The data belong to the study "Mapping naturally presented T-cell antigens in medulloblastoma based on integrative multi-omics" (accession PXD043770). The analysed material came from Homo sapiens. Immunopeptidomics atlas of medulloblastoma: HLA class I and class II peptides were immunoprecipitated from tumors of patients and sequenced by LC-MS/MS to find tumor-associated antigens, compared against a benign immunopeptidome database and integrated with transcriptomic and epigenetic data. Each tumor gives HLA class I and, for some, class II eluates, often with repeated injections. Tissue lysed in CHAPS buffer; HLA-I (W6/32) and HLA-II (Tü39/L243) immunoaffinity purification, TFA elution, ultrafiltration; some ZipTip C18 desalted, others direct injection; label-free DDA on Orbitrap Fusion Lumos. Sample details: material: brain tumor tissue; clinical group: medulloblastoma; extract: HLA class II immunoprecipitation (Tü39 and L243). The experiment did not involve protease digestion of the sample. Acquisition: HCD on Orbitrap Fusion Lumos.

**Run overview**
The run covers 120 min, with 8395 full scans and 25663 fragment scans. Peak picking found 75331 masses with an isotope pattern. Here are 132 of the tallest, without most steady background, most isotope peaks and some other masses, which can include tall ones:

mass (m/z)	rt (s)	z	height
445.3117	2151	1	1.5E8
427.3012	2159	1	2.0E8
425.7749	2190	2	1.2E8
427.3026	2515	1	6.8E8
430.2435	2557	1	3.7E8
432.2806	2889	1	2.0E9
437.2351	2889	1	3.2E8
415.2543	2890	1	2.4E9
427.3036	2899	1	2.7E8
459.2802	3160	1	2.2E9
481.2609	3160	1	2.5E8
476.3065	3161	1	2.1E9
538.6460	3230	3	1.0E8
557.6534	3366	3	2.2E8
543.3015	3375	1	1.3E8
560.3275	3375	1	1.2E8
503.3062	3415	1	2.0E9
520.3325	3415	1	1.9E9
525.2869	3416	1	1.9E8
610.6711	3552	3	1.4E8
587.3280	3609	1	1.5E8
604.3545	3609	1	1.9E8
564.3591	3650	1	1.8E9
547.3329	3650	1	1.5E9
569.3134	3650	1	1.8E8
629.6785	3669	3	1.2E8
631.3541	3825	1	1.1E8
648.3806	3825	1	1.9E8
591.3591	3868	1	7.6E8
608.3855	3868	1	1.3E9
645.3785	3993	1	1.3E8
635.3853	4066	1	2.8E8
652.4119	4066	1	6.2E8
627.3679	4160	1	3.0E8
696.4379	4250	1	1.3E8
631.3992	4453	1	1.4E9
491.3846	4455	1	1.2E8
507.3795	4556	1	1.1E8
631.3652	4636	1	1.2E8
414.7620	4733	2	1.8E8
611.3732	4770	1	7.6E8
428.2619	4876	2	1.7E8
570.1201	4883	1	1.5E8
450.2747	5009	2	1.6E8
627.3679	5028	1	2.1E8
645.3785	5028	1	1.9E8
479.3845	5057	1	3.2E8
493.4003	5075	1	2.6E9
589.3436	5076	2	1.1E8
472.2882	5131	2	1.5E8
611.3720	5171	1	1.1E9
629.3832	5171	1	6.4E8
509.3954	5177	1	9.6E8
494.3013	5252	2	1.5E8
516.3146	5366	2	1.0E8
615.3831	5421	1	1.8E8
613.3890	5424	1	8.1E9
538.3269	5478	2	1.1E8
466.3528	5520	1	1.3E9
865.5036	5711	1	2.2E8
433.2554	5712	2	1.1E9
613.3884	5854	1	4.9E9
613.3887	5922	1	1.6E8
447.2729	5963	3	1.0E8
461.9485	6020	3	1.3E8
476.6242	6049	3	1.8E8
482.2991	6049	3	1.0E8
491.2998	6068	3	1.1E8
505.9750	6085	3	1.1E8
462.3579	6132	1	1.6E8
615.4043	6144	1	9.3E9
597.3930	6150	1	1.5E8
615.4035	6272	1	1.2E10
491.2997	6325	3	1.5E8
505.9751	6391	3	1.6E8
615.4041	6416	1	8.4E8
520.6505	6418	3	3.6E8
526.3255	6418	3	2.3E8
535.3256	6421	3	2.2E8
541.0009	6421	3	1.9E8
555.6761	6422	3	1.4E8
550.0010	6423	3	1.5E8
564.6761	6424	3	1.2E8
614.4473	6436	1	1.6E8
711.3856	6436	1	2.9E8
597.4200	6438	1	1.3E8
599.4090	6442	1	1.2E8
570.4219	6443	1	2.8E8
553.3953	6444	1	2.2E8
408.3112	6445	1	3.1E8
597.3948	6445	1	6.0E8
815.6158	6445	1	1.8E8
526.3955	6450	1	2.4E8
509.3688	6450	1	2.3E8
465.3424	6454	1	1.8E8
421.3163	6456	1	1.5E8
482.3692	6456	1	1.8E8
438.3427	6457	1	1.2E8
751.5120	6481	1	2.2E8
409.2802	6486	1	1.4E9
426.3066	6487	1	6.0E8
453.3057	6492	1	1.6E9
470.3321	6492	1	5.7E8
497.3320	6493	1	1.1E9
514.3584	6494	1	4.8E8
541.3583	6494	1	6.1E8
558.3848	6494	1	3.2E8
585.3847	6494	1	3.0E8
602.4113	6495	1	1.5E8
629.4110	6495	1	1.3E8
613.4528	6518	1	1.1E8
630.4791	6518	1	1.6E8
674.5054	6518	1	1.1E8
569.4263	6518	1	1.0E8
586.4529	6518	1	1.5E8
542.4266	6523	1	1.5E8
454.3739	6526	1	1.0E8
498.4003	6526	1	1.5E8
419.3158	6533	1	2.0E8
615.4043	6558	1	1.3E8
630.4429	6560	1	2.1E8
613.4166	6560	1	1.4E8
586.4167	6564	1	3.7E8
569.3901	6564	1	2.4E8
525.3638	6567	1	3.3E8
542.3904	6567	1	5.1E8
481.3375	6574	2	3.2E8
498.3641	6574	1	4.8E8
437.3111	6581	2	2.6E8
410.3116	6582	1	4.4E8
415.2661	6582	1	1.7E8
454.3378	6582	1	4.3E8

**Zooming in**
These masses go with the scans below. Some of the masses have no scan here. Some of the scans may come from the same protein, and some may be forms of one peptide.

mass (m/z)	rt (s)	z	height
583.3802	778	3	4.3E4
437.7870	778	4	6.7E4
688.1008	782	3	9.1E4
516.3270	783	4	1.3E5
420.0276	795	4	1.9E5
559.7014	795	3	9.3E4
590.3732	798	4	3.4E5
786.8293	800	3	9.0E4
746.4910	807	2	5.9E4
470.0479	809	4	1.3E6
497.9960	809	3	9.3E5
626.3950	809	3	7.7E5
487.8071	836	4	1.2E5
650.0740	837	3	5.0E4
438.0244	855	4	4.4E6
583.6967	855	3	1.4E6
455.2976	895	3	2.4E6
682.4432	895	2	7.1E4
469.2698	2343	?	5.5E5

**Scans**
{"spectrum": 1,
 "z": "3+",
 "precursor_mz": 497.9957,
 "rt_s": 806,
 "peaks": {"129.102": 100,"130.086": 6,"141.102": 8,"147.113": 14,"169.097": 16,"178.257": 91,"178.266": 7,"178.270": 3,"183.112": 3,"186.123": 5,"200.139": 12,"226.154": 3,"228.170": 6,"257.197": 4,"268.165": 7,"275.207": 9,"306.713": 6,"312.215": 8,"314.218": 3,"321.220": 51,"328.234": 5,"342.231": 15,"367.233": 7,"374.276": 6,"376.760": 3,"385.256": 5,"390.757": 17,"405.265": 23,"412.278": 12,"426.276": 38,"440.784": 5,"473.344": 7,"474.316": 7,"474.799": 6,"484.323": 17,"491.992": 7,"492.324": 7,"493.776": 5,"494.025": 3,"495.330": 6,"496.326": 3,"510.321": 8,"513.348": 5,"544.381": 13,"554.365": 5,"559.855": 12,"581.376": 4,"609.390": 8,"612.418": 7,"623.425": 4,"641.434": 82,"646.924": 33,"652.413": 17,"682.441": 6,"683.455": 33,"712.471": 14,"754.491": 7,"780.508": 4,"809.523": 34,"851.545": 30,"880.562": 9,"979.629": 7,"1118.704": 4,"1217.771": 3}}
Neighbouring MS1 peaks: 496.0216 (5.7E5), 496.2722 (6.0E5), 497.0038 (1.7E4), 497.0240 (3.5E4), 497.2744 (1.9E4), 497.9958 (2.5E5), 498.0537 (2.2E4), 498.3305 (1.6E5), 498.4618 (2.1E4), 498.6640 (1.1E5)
Peak annotations: 147.113: y1, 275.207: y2, 374.276: y3, 473.344: y4, 544.381: y5, 641.434: y6, 321.220: y6(2+), 712.471: y7, 809.523: y8, 405.265: y8(2+), 880.562: y9, 440.784: y9(2+), 979.629: y10, 554.365: y11(2+), 646.924: y13(2+), 474.316: y14(3+), 200.139: b2, 385.256: b4, 513.348: b5, 612.418: b6, 306.713: b6(2+), 683.455: b7, 342.231: b7(2+), 780.508: b8, 390.757: b8(2+), 851.545: b9, 426.276: b9(2+), 474.799: b10(2+), 510.321: b11(2+), 1118.704: b12, 559.855: b12(2+), 1217.771: b13, 609.390: b13(2+), 129.102: y1-18, 130.086: y1-17, 257.197: y2-18, 183.112: b2-17, 496.326: b5-17, 491.992: prec-18(3+), 492.324: prec-17(3+), 141.102: int. AP-28, 169.097: int. AP, 186.123: int. KG, 228.170: int. KV, 268.165: int. VAP, 314.218: int. KGK, 367.233: int. PAVV, 495.330: int. PAVVK
Call: AKGKKVAPAPAVVKK 99%
From: Large ribosomal subunit protein eL8 (RPL7A, P62424)

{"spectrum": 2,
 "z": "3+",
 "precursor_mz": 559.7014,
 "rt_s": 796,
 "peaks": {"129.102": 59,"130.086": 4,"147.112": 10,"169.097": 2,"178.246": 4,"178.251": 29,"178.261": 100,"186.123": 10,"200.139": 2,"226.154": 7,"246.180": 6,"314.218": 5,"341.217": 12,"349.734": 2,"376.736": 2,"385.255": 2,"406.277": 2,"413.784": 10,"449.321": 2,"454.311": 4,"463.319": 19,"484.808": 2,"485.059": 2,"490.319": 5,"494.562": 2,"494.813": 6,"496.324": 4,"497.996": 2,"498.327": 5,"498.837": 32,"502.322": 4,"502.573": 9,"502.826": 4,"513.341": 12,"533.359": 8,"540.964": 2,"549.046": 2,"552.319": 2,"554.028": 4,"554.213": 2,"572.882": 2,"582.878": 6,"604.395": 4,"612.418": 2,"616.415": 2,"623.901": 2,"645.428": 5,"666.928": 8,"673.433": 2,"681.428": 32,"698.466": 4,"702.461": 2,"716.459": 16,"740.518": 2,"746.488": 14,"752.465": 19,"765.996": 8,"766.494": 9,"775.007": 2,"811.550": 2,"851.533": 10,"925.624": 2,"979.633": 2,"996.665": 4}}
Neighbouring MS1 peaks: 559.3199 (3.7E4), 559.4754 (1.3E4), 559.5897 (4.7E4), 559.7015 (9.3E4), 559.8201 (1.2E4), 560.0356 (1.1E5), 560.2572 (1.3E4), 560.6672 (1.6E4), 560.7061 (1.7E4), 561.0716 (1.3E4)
Peak annotations: 147.112: y1, 246.180: y2, 681.428: y7, 341.217: y7(2+), 752.465: y8, 376.736: y8(2+), 851.533: y9, 979.633: y10, 490.319: y10(2+), 746.488: y15(2+), 497.996: y15(3+), 186.123: b2, 314.218: b3, 385.255: b4, 698.466: b7, 349.734: b7(2+), 413.784: b8(2+), 925.624: b9, 463.319: b9(2+), 996.665: b10, 498.837: b10(2+), 582.878: b12(2+), 666.928: b14(2+), 716.459: b15(2+), 765.996: b16(2+), 129.102: y1-18, 130.086: y1-17, 169.097: b2-17, 496.324: b5-17, 454.311: b9-18(2+), 554.028: prec-17(3+), 200.139: int. KA, 766.494: b16(2+)+i
Call: GKKAKGKKVAPAPAVVK 99%
From: Large ribosomal subunit protein eL8 (RPL7A, P62424)

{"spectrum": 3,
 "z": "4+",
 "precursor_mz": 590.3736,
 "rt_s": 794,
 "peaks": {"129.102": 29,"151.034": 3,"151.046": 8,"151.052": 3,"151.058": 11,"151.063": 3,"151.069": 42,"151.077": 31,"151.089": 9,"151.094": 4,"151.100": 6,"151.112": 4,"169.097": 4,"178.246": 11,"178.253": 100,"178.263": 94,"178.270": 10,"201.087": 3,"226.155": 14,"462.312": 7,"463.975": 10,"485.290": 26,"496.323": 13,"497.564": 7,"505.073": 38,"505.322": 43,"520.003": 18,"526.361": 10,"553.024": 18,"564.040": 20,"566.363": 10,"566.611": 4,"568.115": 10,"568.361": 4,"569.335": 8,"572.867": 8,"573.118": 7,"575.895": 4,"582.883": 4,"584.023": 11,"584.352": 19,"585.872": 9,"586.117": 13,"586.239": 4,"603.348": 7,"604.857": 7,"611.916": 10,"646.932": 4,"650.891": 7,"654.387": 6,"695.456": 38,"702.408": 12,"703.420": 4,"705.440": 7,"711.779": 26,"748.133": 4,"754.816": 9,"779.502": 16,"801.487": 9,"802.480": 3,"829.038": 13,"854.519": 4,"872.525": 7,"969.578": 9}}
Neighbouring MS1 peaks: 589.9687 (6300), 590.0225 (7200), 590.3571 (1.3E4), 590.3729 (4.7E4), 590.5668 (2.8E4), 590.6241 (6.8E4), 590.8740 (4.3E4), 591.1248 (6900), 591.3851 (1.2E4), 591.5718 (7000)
Peak annotations: 603.348: y5, 702.408: y6, 801.487: y7, 872.525: y8, 969.578: y9, 485.290: y9(2+), 569.335: y11(2+), 604.857: y12(2+), 654.387: y13(2+), 711.779: y21(3+), 226.155: b2, 462.312: b9(2+), 526.361: b10(2+), 575.895: b11(2+), 695.456: b14(2+), 463.975: b14(3+), 496.323: b15(3+), 779.502: b16(2+), 520.003: b16(3+), 829.038: b17(2+), 553.024: b17(3+), 201.087: y2-18, 854.519: y8-18, 802.480: y16-17(2+), 585.872: prec-18(4+), 586.117: prec-17(4+)
Call: PKGKKAKGKKVAPAPAVVKKQEA 90%
From: Large ribosomal subunit protein eL8 (RPL7A, P62424)

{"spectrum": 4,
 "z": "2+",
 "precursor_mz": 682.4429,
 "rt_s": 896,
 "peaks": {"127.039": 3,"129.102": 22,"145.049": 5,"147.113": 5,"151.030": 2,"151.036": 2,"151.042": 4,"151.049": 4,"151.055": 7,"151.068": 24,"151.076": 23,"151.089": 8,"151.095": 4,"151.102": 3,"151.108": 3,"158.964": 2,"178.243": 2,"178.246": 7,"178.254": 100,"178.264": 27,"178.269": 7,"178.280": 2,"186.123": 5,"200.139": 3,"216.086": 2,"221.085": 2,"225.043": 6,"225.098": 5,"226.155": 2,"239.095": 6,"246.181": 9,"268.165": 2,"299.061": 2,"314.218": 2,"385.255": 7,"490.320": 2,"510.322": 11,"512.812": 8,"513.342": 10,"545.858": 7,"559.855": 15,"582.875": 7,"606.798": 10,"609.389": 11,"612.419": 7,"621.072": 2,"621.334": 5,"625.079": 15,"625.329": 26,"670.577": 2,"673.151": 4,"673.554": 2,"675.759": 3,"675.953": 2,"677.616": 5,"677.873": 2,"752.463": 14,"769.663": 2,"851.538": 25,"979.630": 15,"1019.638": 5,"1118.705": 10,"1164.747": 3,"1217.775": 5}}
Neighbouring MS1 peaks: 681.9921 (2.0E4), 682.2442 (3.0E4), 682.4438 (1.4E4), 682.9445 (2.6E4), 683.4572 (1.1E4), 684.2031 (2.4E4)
Relative to scan 1, the neutral mass is about 128.09 Da lighter. Shared peaks include scan 1's b6, b9, b11(2+), b12, b12(2+), b13, b13(2+) and y1. Shifted by that mass, divided by the ion's charge: scan 1's y3 to 246.181 (y2 here), y9 to 752.463 (y8 here), y11(2+) to 490.320 (y10(2+) here), y13(2+) to 582.875 (y12(2+) here).
Peak annotations: 147.113: y1, 246.181: y2, 752.463: y8, 979.630: y10, 490.320: y10(2+), 1164.747: y12, 582.875: y12(2+), 200.139: b2, 385.255: b4, 612.419: b6, 851.538: b9, 1019.638: b11, 510.322: b11(2+), 1118.705: b12, 559.855: b12(2+), 1217.775: b13, 609.389: b13(2+), 129.102: y1-18, 545.858: y11-17(2+), 268.165: int. VAP, 314.218: int. KGK
Call: AKGKKVAPAPAVVK 99%
From: Large ribosomal subunit protein eL8 (RPL7A, P62424)

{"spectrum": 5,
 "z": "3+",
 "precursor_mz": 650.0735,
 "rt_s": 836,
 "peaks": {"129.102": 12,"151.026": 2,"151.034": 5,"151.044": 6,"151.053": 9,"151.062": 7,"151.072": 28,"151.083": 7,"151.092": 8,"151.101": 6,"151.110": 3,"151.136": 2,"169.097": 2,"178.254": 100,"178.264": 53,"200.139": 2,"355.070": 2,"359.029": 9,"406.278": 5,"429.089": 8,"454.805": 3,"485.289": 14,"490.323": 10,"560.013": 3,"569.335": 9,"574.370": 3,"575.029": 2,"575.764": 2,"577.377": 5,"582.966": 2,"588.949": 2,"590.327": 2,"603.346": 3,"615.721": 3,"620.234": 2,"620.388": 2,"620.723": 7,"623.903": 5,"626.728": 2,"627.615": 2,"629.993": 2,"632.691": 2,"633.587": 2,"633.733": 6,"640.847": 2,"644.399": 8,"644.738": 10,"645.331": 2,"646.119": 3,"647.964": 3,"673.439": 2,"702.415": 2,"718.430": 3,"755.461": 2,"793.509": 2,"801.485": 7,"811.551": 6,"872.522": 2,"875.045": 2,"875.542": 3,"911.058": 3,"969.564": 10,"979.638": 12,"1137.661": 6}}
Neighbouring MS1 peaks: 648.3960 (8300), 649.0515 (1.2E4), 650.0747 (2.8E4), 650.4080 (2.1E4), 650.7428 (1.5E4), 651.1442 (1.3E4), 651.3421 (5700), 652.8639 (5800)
Against scan 3, this peptide measures about 410.27 Da lighter. The peaks in common include that scan's y5, y6, y7, y8, y9, y9(2+) and y11(2+). Shifted by that mass, divided by the ion's charge: that scan's b14(2+) to 490.323 (b10(2+) here), b16(2+) to 574.370 (b12(2+) here), b17(2+) to 623.903 (b13(2+) here).
Peak annotations: 603.346: y5, 702.415: y6, 801.485: y7, 872.522: y8, 969.564: y9, 485.289: y9(2+), 1137.661: y11, 569.335: y11(2+), 718.430: y14(2+), 875.045: y17(2+), 200.139: b2, 811.551: b8, 406.278: b8(2+), 454.805: b9(2+), 979.638: b10, 490.323: b10(2+), 574.370: b12(2+), 623.903: b13(2+), 673.439: b14(2+), 644.399: prec-17(3+), 644.738: prec-17(3+)+i, 875.542: y17(2+)+i
Call: KAKGKKVAPAPAVVKKQEA 99%
From: Large ribosomal subunit protein eL8 (RPL7A, P62424)

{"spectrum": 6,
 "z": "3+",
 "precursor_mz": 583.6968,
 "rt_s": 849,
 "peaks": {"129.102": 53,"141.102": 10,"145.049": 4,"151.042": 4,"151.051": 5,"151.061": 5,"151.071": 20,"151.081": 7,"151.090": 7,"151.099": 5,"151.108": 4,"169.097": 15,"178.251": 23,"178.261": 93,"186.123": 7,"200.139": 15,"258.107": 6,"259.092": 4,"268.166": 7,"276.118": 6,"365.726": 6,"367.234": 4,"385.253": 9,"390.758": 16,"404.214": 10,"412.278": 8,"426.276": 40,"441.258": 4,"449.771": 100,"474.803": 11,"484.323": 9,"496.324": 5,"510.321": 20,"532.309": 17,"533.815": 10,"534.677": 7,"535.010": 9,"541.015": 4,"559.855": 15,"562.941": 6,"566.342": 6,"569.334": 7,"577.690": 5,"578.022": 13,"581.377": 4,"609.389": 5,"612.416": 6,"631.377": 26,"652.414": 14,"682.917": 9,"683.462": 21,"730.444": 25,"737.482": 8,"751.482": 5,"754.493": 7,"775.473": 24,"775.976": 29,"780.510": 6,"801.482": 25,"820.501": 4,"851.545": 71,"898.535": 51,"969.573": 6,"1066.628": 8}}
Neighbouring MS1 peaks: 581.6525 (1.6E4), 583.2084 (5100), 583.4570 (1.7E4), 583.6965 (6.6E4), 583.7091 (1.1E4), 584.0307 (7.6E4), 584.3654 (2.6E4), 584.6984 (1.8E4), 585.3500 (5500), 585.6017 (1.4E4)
Relative to scan 5, this peptide measures about 199.13 Da lighter. Moved by the same mass, divided by the ion's charge: that scan's b8 to 612.416 (b6 here), b10 to 780.510 (b8 here), b10(2+) to 390.758 (b8(2+) here), b12(2+) to 474.803 (b10(2+) here), y5 to 404.214 (y3 here).
Peak annotations: 276.118: y2, 404.214: y3, 532.309: y4, 631.377: y5, 730.444: y6, 365.726: y6(2+), 801.482: y7, 898.535: y8, 449.771: y8(2+), 969.573: y9, 1066.628: y10, 533.815: y10(2+), 569.334: y11(2+), 682.917: y13(2+), 775.473: y15(2+), 200.139: b2, 385.253: b4, 612.416: b6, 780.510: b8, 390.758: b8(2+), 851.545: b9, 426.276: b9(2+), 474.803: b10(2+), 510.321: b11(2+), 559.855: b12(2+), 609.389: b13(2+), 737.482: b15(2+), 258.107: y2-18, 259.092: y2-17, 441.258: y8-17(2+), 496.324: b5-17, 577.690: prec-18(3+), 578.022: prec-17(3+), 141.102: int. AP-28, 169.097: int. AP, 186.123: int. KG, 268.166: int. VAP, 367.234: int. PAVV, 484.323: int. VKKQ, 775.976: y15(2+)+i
Call: AKGKKVAPAPAVVKKQE 98%
From: Large ribosomal subunit protein eL8 (RPL7A, P62424)

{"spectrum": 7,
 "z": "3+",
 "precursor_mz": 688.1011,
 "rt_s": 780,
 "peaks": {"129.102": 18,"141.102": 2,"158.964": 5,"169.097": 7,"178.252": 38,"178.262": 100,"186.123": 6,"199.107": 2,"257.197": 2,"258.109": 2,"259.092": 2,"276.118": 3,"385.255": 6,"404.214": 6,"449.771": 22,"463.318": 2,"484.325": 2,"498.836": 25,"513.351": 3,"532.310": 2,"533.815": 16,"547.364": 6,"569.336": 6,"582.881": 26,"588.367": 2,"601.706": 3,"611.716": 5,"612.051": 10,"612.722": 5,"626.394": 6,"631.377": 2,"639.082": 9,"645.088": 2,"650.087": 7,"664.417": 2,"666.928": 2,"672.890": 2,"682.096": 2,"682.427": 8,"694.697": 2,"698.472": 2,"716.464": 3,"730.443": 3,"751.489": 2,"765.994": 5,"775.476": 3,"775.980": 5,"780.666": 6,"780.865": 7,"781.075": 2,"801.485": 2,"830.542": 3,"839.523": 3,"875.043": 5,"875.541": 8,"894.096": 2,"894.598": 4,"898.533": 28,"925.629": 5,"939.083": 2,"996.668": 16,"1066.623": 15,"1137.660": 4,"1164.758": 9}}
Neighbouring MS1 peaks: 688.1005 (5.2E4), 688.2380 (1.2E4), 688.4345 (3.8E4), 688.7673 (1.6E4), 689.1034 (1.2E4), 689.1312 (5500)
Compared with scan 6, the neutral mass is about 313.21 Da heavier. Shared peaks include scan 6's y6, y7, y8, y8(2+), y10, y10(2+), y11(2+) and y15(2+). Shifted by that mass, divided by the ion's charge: that scan's b2 to 513.351 (b5 here), b4 to 698.472 (b7 here), b6 to 925.629 (b9 here), b8(2+) to 547.364 (b11(2+) here), b9 to 1164.758 (b12 here).
Peak annotations: 276.118: y2, 404.214: y3, 532.310: y4, 631.377: y5, 730.443: y6, 801.485: y7, 898.533: y8, 449.771: y8(2+), 1066.623: y10, 533.815: y10(2+), 1137.660: y11, 569.336: y11(2+), 775.476: y15(2+), 839.523: y16(2+), 875.043: y17(2+), 939.083: y18(2+), 626.394: y18(3+), 186.123: b2, 385.255: b4, 513.351: b5, 698.472: b7, 925.629: b9, 463.318: b9(2+), 996.668: b10, 498.836: b10(2+), 547.364: b11(2+), 1164.758: b12, 582.881: b12(2+), 666.928: b14(2+), 716.464: b15(2+), 765.994: b16(2+), 894.096: b18(2+), 258.109: y2-18, 259.092: y2-17, 169.097: b2-17, 682.096: prec-18(3+), 682.427: prec-17(3+), 257.197: int. KK, 484.325: int. VKKQ, 875.541: y17(2+)+i
Call: GKKAKGKKVAPAPAVVKKQE 99%
From: Large ribosomal subunit protein eL8 (RPL7A, P62424)

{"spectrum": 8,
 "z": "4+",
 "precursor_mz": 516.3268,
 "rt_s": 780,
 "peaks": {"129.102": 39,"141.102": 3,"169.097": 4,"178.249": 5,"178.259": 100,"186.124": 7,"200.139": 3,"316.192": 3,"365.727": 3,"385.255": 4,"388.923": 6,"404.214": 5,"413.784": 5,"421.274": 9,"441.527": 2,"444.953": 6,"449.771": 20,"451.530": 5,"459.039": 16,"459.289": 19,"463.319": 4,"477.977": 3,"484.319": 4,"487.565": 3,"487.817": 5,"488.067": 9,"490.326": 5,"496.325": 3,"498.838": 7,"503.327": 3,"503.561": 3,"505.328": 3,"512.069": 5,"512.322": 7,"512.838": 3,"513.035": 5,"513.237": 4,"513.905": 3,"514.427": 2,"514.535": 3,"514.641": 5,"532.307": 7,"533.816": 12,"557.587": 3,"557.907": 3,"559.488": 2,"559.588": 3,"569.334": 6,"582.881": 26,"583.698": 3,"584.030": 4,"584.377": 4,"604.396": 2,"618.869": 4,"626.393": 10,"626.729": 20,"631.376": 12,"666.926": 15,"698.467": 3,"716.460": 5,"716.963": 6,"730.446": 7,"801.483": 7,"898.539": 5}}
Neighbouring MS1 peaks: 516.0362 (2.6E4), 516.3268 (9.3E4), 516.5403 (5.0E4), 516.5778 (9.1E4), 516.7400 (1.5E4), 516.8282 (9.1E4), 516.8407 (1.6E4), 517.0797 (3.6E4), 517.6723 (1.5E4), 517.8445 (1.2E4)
The same neutral mass as scan 7, at another charge and at about the same time. Recurring here: that scan's y5, y6, y7, y8, y8(2+), y10(2+), y11(2+) and y18(3+).
Peak annotations: 404.214: y3, 532.307: y4, 631.376: y5, 316.192: y5(2+), 730.446: y6, 365.727: y6(2+), 801.483: y7, 898.539: y8, 449.771: y8(2+), 533.816: y10(2+), 569.334: y11(2+), 618.869: y12(2+), 583.698: y17(3+), 626.393: y18(3+), 186.124: b2, 385.255: b4, 698.467: b7, 413.784: b8(2+), 463.319: b9(2+), 498.838: b10(2+), 582.881: b12(2+), 388.923: b12(3+), 421.274: b13(3+), 666.926: b14(2+), 444.953: b14(3+), 716.460: b15(2+), 477.977: b15(3+), 169.097: b2-17, 496.325: b5-17, 490.326: b10-17(2+), 512.069: prec-17(4+), 200.139: int. KA, 512.322: prec-17(4+)+i, 584.030: y17(3+)+i, 626.729: y18(3+)+i, 716.963: b15(2+)+i
Call: GKKAKGKKVAPAPAVVKKQE 99%
From: Large ribosomal subunit protein eL8 (RPL7A, P62424)

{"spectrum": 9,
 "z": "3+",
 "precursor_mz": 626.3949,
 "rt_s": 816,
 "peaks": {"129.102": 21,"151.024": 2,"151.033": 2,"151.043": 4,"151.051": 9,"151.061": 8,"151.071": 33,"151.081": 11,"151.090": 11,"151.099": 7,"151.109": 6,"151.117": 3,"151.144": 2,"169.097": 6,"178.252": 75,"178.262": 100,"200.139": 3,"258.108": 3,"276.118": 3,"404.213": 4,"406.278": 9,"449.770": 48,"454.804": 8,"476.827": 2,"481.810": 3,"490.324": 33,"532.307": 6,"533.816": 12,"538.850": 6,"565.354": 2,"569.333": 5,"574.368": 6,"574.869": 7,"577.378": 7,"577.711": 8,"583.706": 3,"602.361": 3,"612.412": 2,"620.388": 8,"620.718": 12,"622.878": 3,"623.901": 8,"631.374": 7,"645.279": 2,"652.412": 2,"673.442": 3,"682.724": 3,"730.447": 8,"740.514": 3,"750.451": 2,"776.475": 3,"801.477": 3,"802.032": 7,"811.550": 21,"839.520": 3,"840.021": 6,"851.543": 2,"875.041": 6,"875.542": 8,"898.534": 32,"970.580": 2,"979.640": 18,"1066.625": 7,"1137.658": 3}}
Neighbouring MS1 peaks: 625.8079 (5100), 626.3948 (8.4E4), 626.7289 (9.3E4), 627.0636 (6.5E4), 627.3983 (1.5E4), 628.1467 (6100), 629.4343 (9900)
Compared with scan 5, the neutral mass is about 71.04 Da lighter. Recurring here: scan 5's b8, b8(2+), b9(2+), b10, b10(2+), b12(2+), b13(2+) and b14(2+). Moved by the same mass: that scan's y5 to 532.307 (y4 here), y6 to 631.374 (y5 here), y7 to 730.447 (y6 here), y8 to 801.477 (y7 here), y9 to 898.534 (y8 here).
Peak annotations: 276.118: y2, 404.213: y3, 532.307: y4, 631.374: y5, 730.447: y6, 801.477: y7, 898.534: y8, 449.770: y8(2+), 1066.625: y10, 533.816: y10(2+), 1137.658: y11, 569.333: y11(2+), 839.520: y16(2+), 875.041: y17(2+), 200.139: b2, 740.514: b7, 811.550: b8, 406.278: b8(2+), 454.804: b9(2+), 979.640: b10, 490.324: b10(2+), 538.850: b11(2+), 574.368: b12(2+), 623.901: b13(2+), 673.442: b14(2+), 258.108: y2-18, 481.810: b10-17(2+), 620.388: prec-18(3+), 620.718: prec-17(3+), 169.097: int. AP, 574.869: b12(2+)+i, 840.021: y16(2+)+i, 875.542: y17(2+)+i
Call: KAKGKKVAPAPAVVKKQE 99%
From: Large ribosomal subunit protein eL8 (RPL7A, P62424)

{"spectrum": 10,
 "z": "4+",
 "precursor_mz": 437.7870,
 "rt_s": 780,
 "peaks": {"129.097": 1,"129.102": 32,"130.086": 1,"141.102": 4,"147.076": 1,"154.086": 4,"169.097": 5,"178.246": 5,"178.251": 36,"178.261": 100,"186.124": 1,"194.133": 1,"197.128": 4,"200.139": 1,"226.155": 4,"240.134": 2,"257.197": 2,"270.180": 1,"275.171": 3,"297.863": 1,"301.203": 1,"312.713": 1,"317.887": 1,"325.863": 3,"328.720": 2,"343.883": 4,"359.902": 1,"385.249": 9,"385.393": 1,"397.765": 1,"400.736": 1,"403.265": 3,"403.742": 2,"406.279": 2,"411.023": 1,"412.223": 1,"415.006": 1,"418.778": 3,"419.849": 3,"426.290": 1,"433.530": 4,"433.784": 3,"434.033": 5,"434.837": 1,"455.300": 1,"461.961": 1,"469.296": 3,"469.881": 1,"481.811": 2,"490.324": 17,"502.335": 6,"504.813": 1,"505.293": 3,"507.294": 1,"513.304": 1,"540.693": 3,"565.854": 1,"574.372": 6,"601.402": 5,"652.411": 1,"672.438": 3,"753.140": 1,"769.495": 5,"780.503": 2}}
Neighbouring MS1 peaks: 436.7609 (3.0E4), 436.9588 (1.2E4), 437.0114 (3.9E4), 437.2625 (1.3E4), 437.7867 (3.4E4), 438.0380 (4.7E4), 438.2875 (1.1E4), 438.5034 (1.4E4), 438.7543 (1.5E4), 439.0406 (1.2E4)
Compared with scan 9, this peptide measures about 129.04 Da lighter. Shared peaks include that scan's b2, b8(2+), b10(2+) and b12(2+). Shifted by that mass: that scan's y2 to 147.076 (y1 here), y3 to 275.171 (y2 here), y4 to 403.265 (y3 here), y5 to 502.335 (y4 here), y6 to 601.402 (y5 here).
Peak annotations: 147.076: y1, 275.171: y2, 403.265: y3, 502.335: y4, 601.402: y5, 301.203: y5(2+), 672.438: y6, 769.495: y7, 469.296: y9(2+), 504.813: y10(2+), 455.300: y13(3+), 200.139: b2, 406.279: b8(2+), 490.324: b10(2+), 574.372: b12(2+), 312.713: b6-17(2+), 397.765: b8-17(2+), 481.811: b10-17(2+), 565.854: b12-17(2+), 433.530: prec-17(4+), 240.134: int. APA, 270.180: int. AVV, 433.784: prec-17(4+)+i, 434.033: prec-17(4+)+2i
Call: KAKGKKVAPAPAVVKKQ 99%
From: Large ribosomal subunit protein eL8 (RPL7A, P62424)

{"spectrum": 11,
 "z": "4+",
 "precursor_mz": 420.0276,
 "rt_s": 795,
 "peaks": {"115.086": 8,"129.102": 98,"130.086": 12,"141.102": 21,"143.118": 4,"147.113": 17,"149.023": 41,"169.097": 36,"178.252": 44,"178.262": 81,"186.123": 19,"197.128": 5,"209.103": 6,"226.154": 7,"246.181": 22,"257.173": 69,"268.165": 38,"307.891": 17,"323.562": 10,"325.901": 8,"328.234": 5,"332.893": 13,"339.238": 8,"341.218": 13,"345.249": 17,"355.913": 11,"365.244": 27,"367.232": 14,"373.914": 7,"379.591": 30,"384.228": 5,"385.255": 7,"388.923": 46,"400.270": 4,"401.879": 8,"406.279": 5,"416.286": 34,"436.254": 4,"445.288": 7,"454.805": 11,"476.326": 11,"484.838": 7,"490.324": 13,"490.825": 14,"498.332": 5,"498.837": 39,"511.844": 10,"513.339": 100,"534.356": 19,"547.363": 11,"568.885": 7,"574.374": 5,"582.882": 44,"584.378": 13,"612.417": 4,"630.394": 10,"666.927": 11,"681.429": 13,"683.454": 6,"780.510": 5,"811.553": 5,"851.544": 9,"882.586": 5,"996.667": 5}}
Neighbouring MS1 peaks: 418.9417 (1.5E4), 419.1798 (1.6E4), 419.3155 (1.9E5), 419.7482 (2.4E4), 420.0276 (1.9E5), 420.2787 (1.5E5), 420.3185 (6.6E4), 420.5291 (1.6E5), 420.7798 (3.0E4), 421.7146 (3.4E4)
The same neutral mass as scan 2, at another charge and at about the same time. The peaks in common include that scan's b10, b10(2+), b12(2+), b14(2+), y1, y2, y7 and y7(2+).
Peak annotations: 147.113: y1, 246.181: y2, 345.249: y3, 416.286: y4, 513.339: y5, 257.173: y5(2+), 584.378: y6, 681.429: y7, 341.218: y7(2+), 186.123: b2, 385.255: b4, 996.667: b10, 498.837: b10(2+), 332.893: b10(3+), 547.363: b11(2+), 365.244: b11(3+), 582.882: b12(2+), 388.923: b12(3+), 666.927: b14(2+), 129.102: y1-18, 130.086: y1-17, 169.097: b2-17, 454.805: b9-17(2+), 574.374: b12-17(2+), 268.165: int. VAP, 328.234: int. KKA, 367.232: int. PAVV, 436.254: int. PAPAV
Call: GKKAKGKKVAPAPAVVK 99%
From: Large ribosomal subunit protein eL8 (RPL7A, P62424)

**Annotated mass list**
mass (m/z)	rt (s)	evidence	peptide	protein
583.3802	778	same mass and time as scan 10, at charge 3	KAKGKKVAPAPAVVKKQ	RPL7A
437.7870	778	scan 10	KAKGKKVAPAPAVVKKQ	RPL7A
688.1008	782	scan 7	GKKAKGKKVAPAPAVVKKQE	RPL7A
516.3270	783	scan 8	GKKAKGKKVAPAPAVVKKQE	RPL7A
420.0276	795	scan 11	GKKAKGKKVAPAPAVVK	RPL7A
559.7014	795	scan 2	GKKAKGKKVAPAPAVVK	RPL7A
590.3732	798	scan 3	PKGKKAKGKKVAPAPAVVKKQEA	RPL7A
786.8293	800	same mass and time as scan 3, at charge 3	PKGKKAKGKKVAPAPAVVKKQEA	RPL7A
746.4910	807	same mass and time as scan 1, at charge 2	AKGKKVAPAPAVVKK	RPL7A
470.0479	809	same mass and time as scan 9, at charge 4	KAKGKKVAPAPAVVKKQE	RPL7A
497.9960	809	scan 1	AKGKKVAPAPAVVKK	RPL7A
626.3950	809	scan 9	KAKGKKVAPAPAVVKKQE	RPL7A
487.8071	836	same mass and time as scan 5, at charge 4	KAKGKKVAPAPAVVKKQEA	RPL7A
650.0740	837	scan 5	KAKGKKVAPAPAVVKKQEA	RPL7A
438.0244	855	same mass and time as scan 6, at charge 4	AKGKKVAPAPAVVKKQE	RPL7A
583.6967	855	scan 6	AKGKKVAPAPAVVKKQE	RPL7A
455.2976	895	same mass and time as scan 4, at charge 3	AKGKKVAPAPAVVK	RPL7A
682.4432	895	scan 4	AKGKKVAPAPAVVK	RPL7A
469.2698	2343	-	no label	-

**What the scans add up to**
- Scans 1, 2, 3, 4, 5, 6, 7, 8, 9, 10 and 11: 9 peptides of Large ribosomal subunit protein eL8 (RPL7A, P62424). These scans cover residues 2-24 of its 266 residues.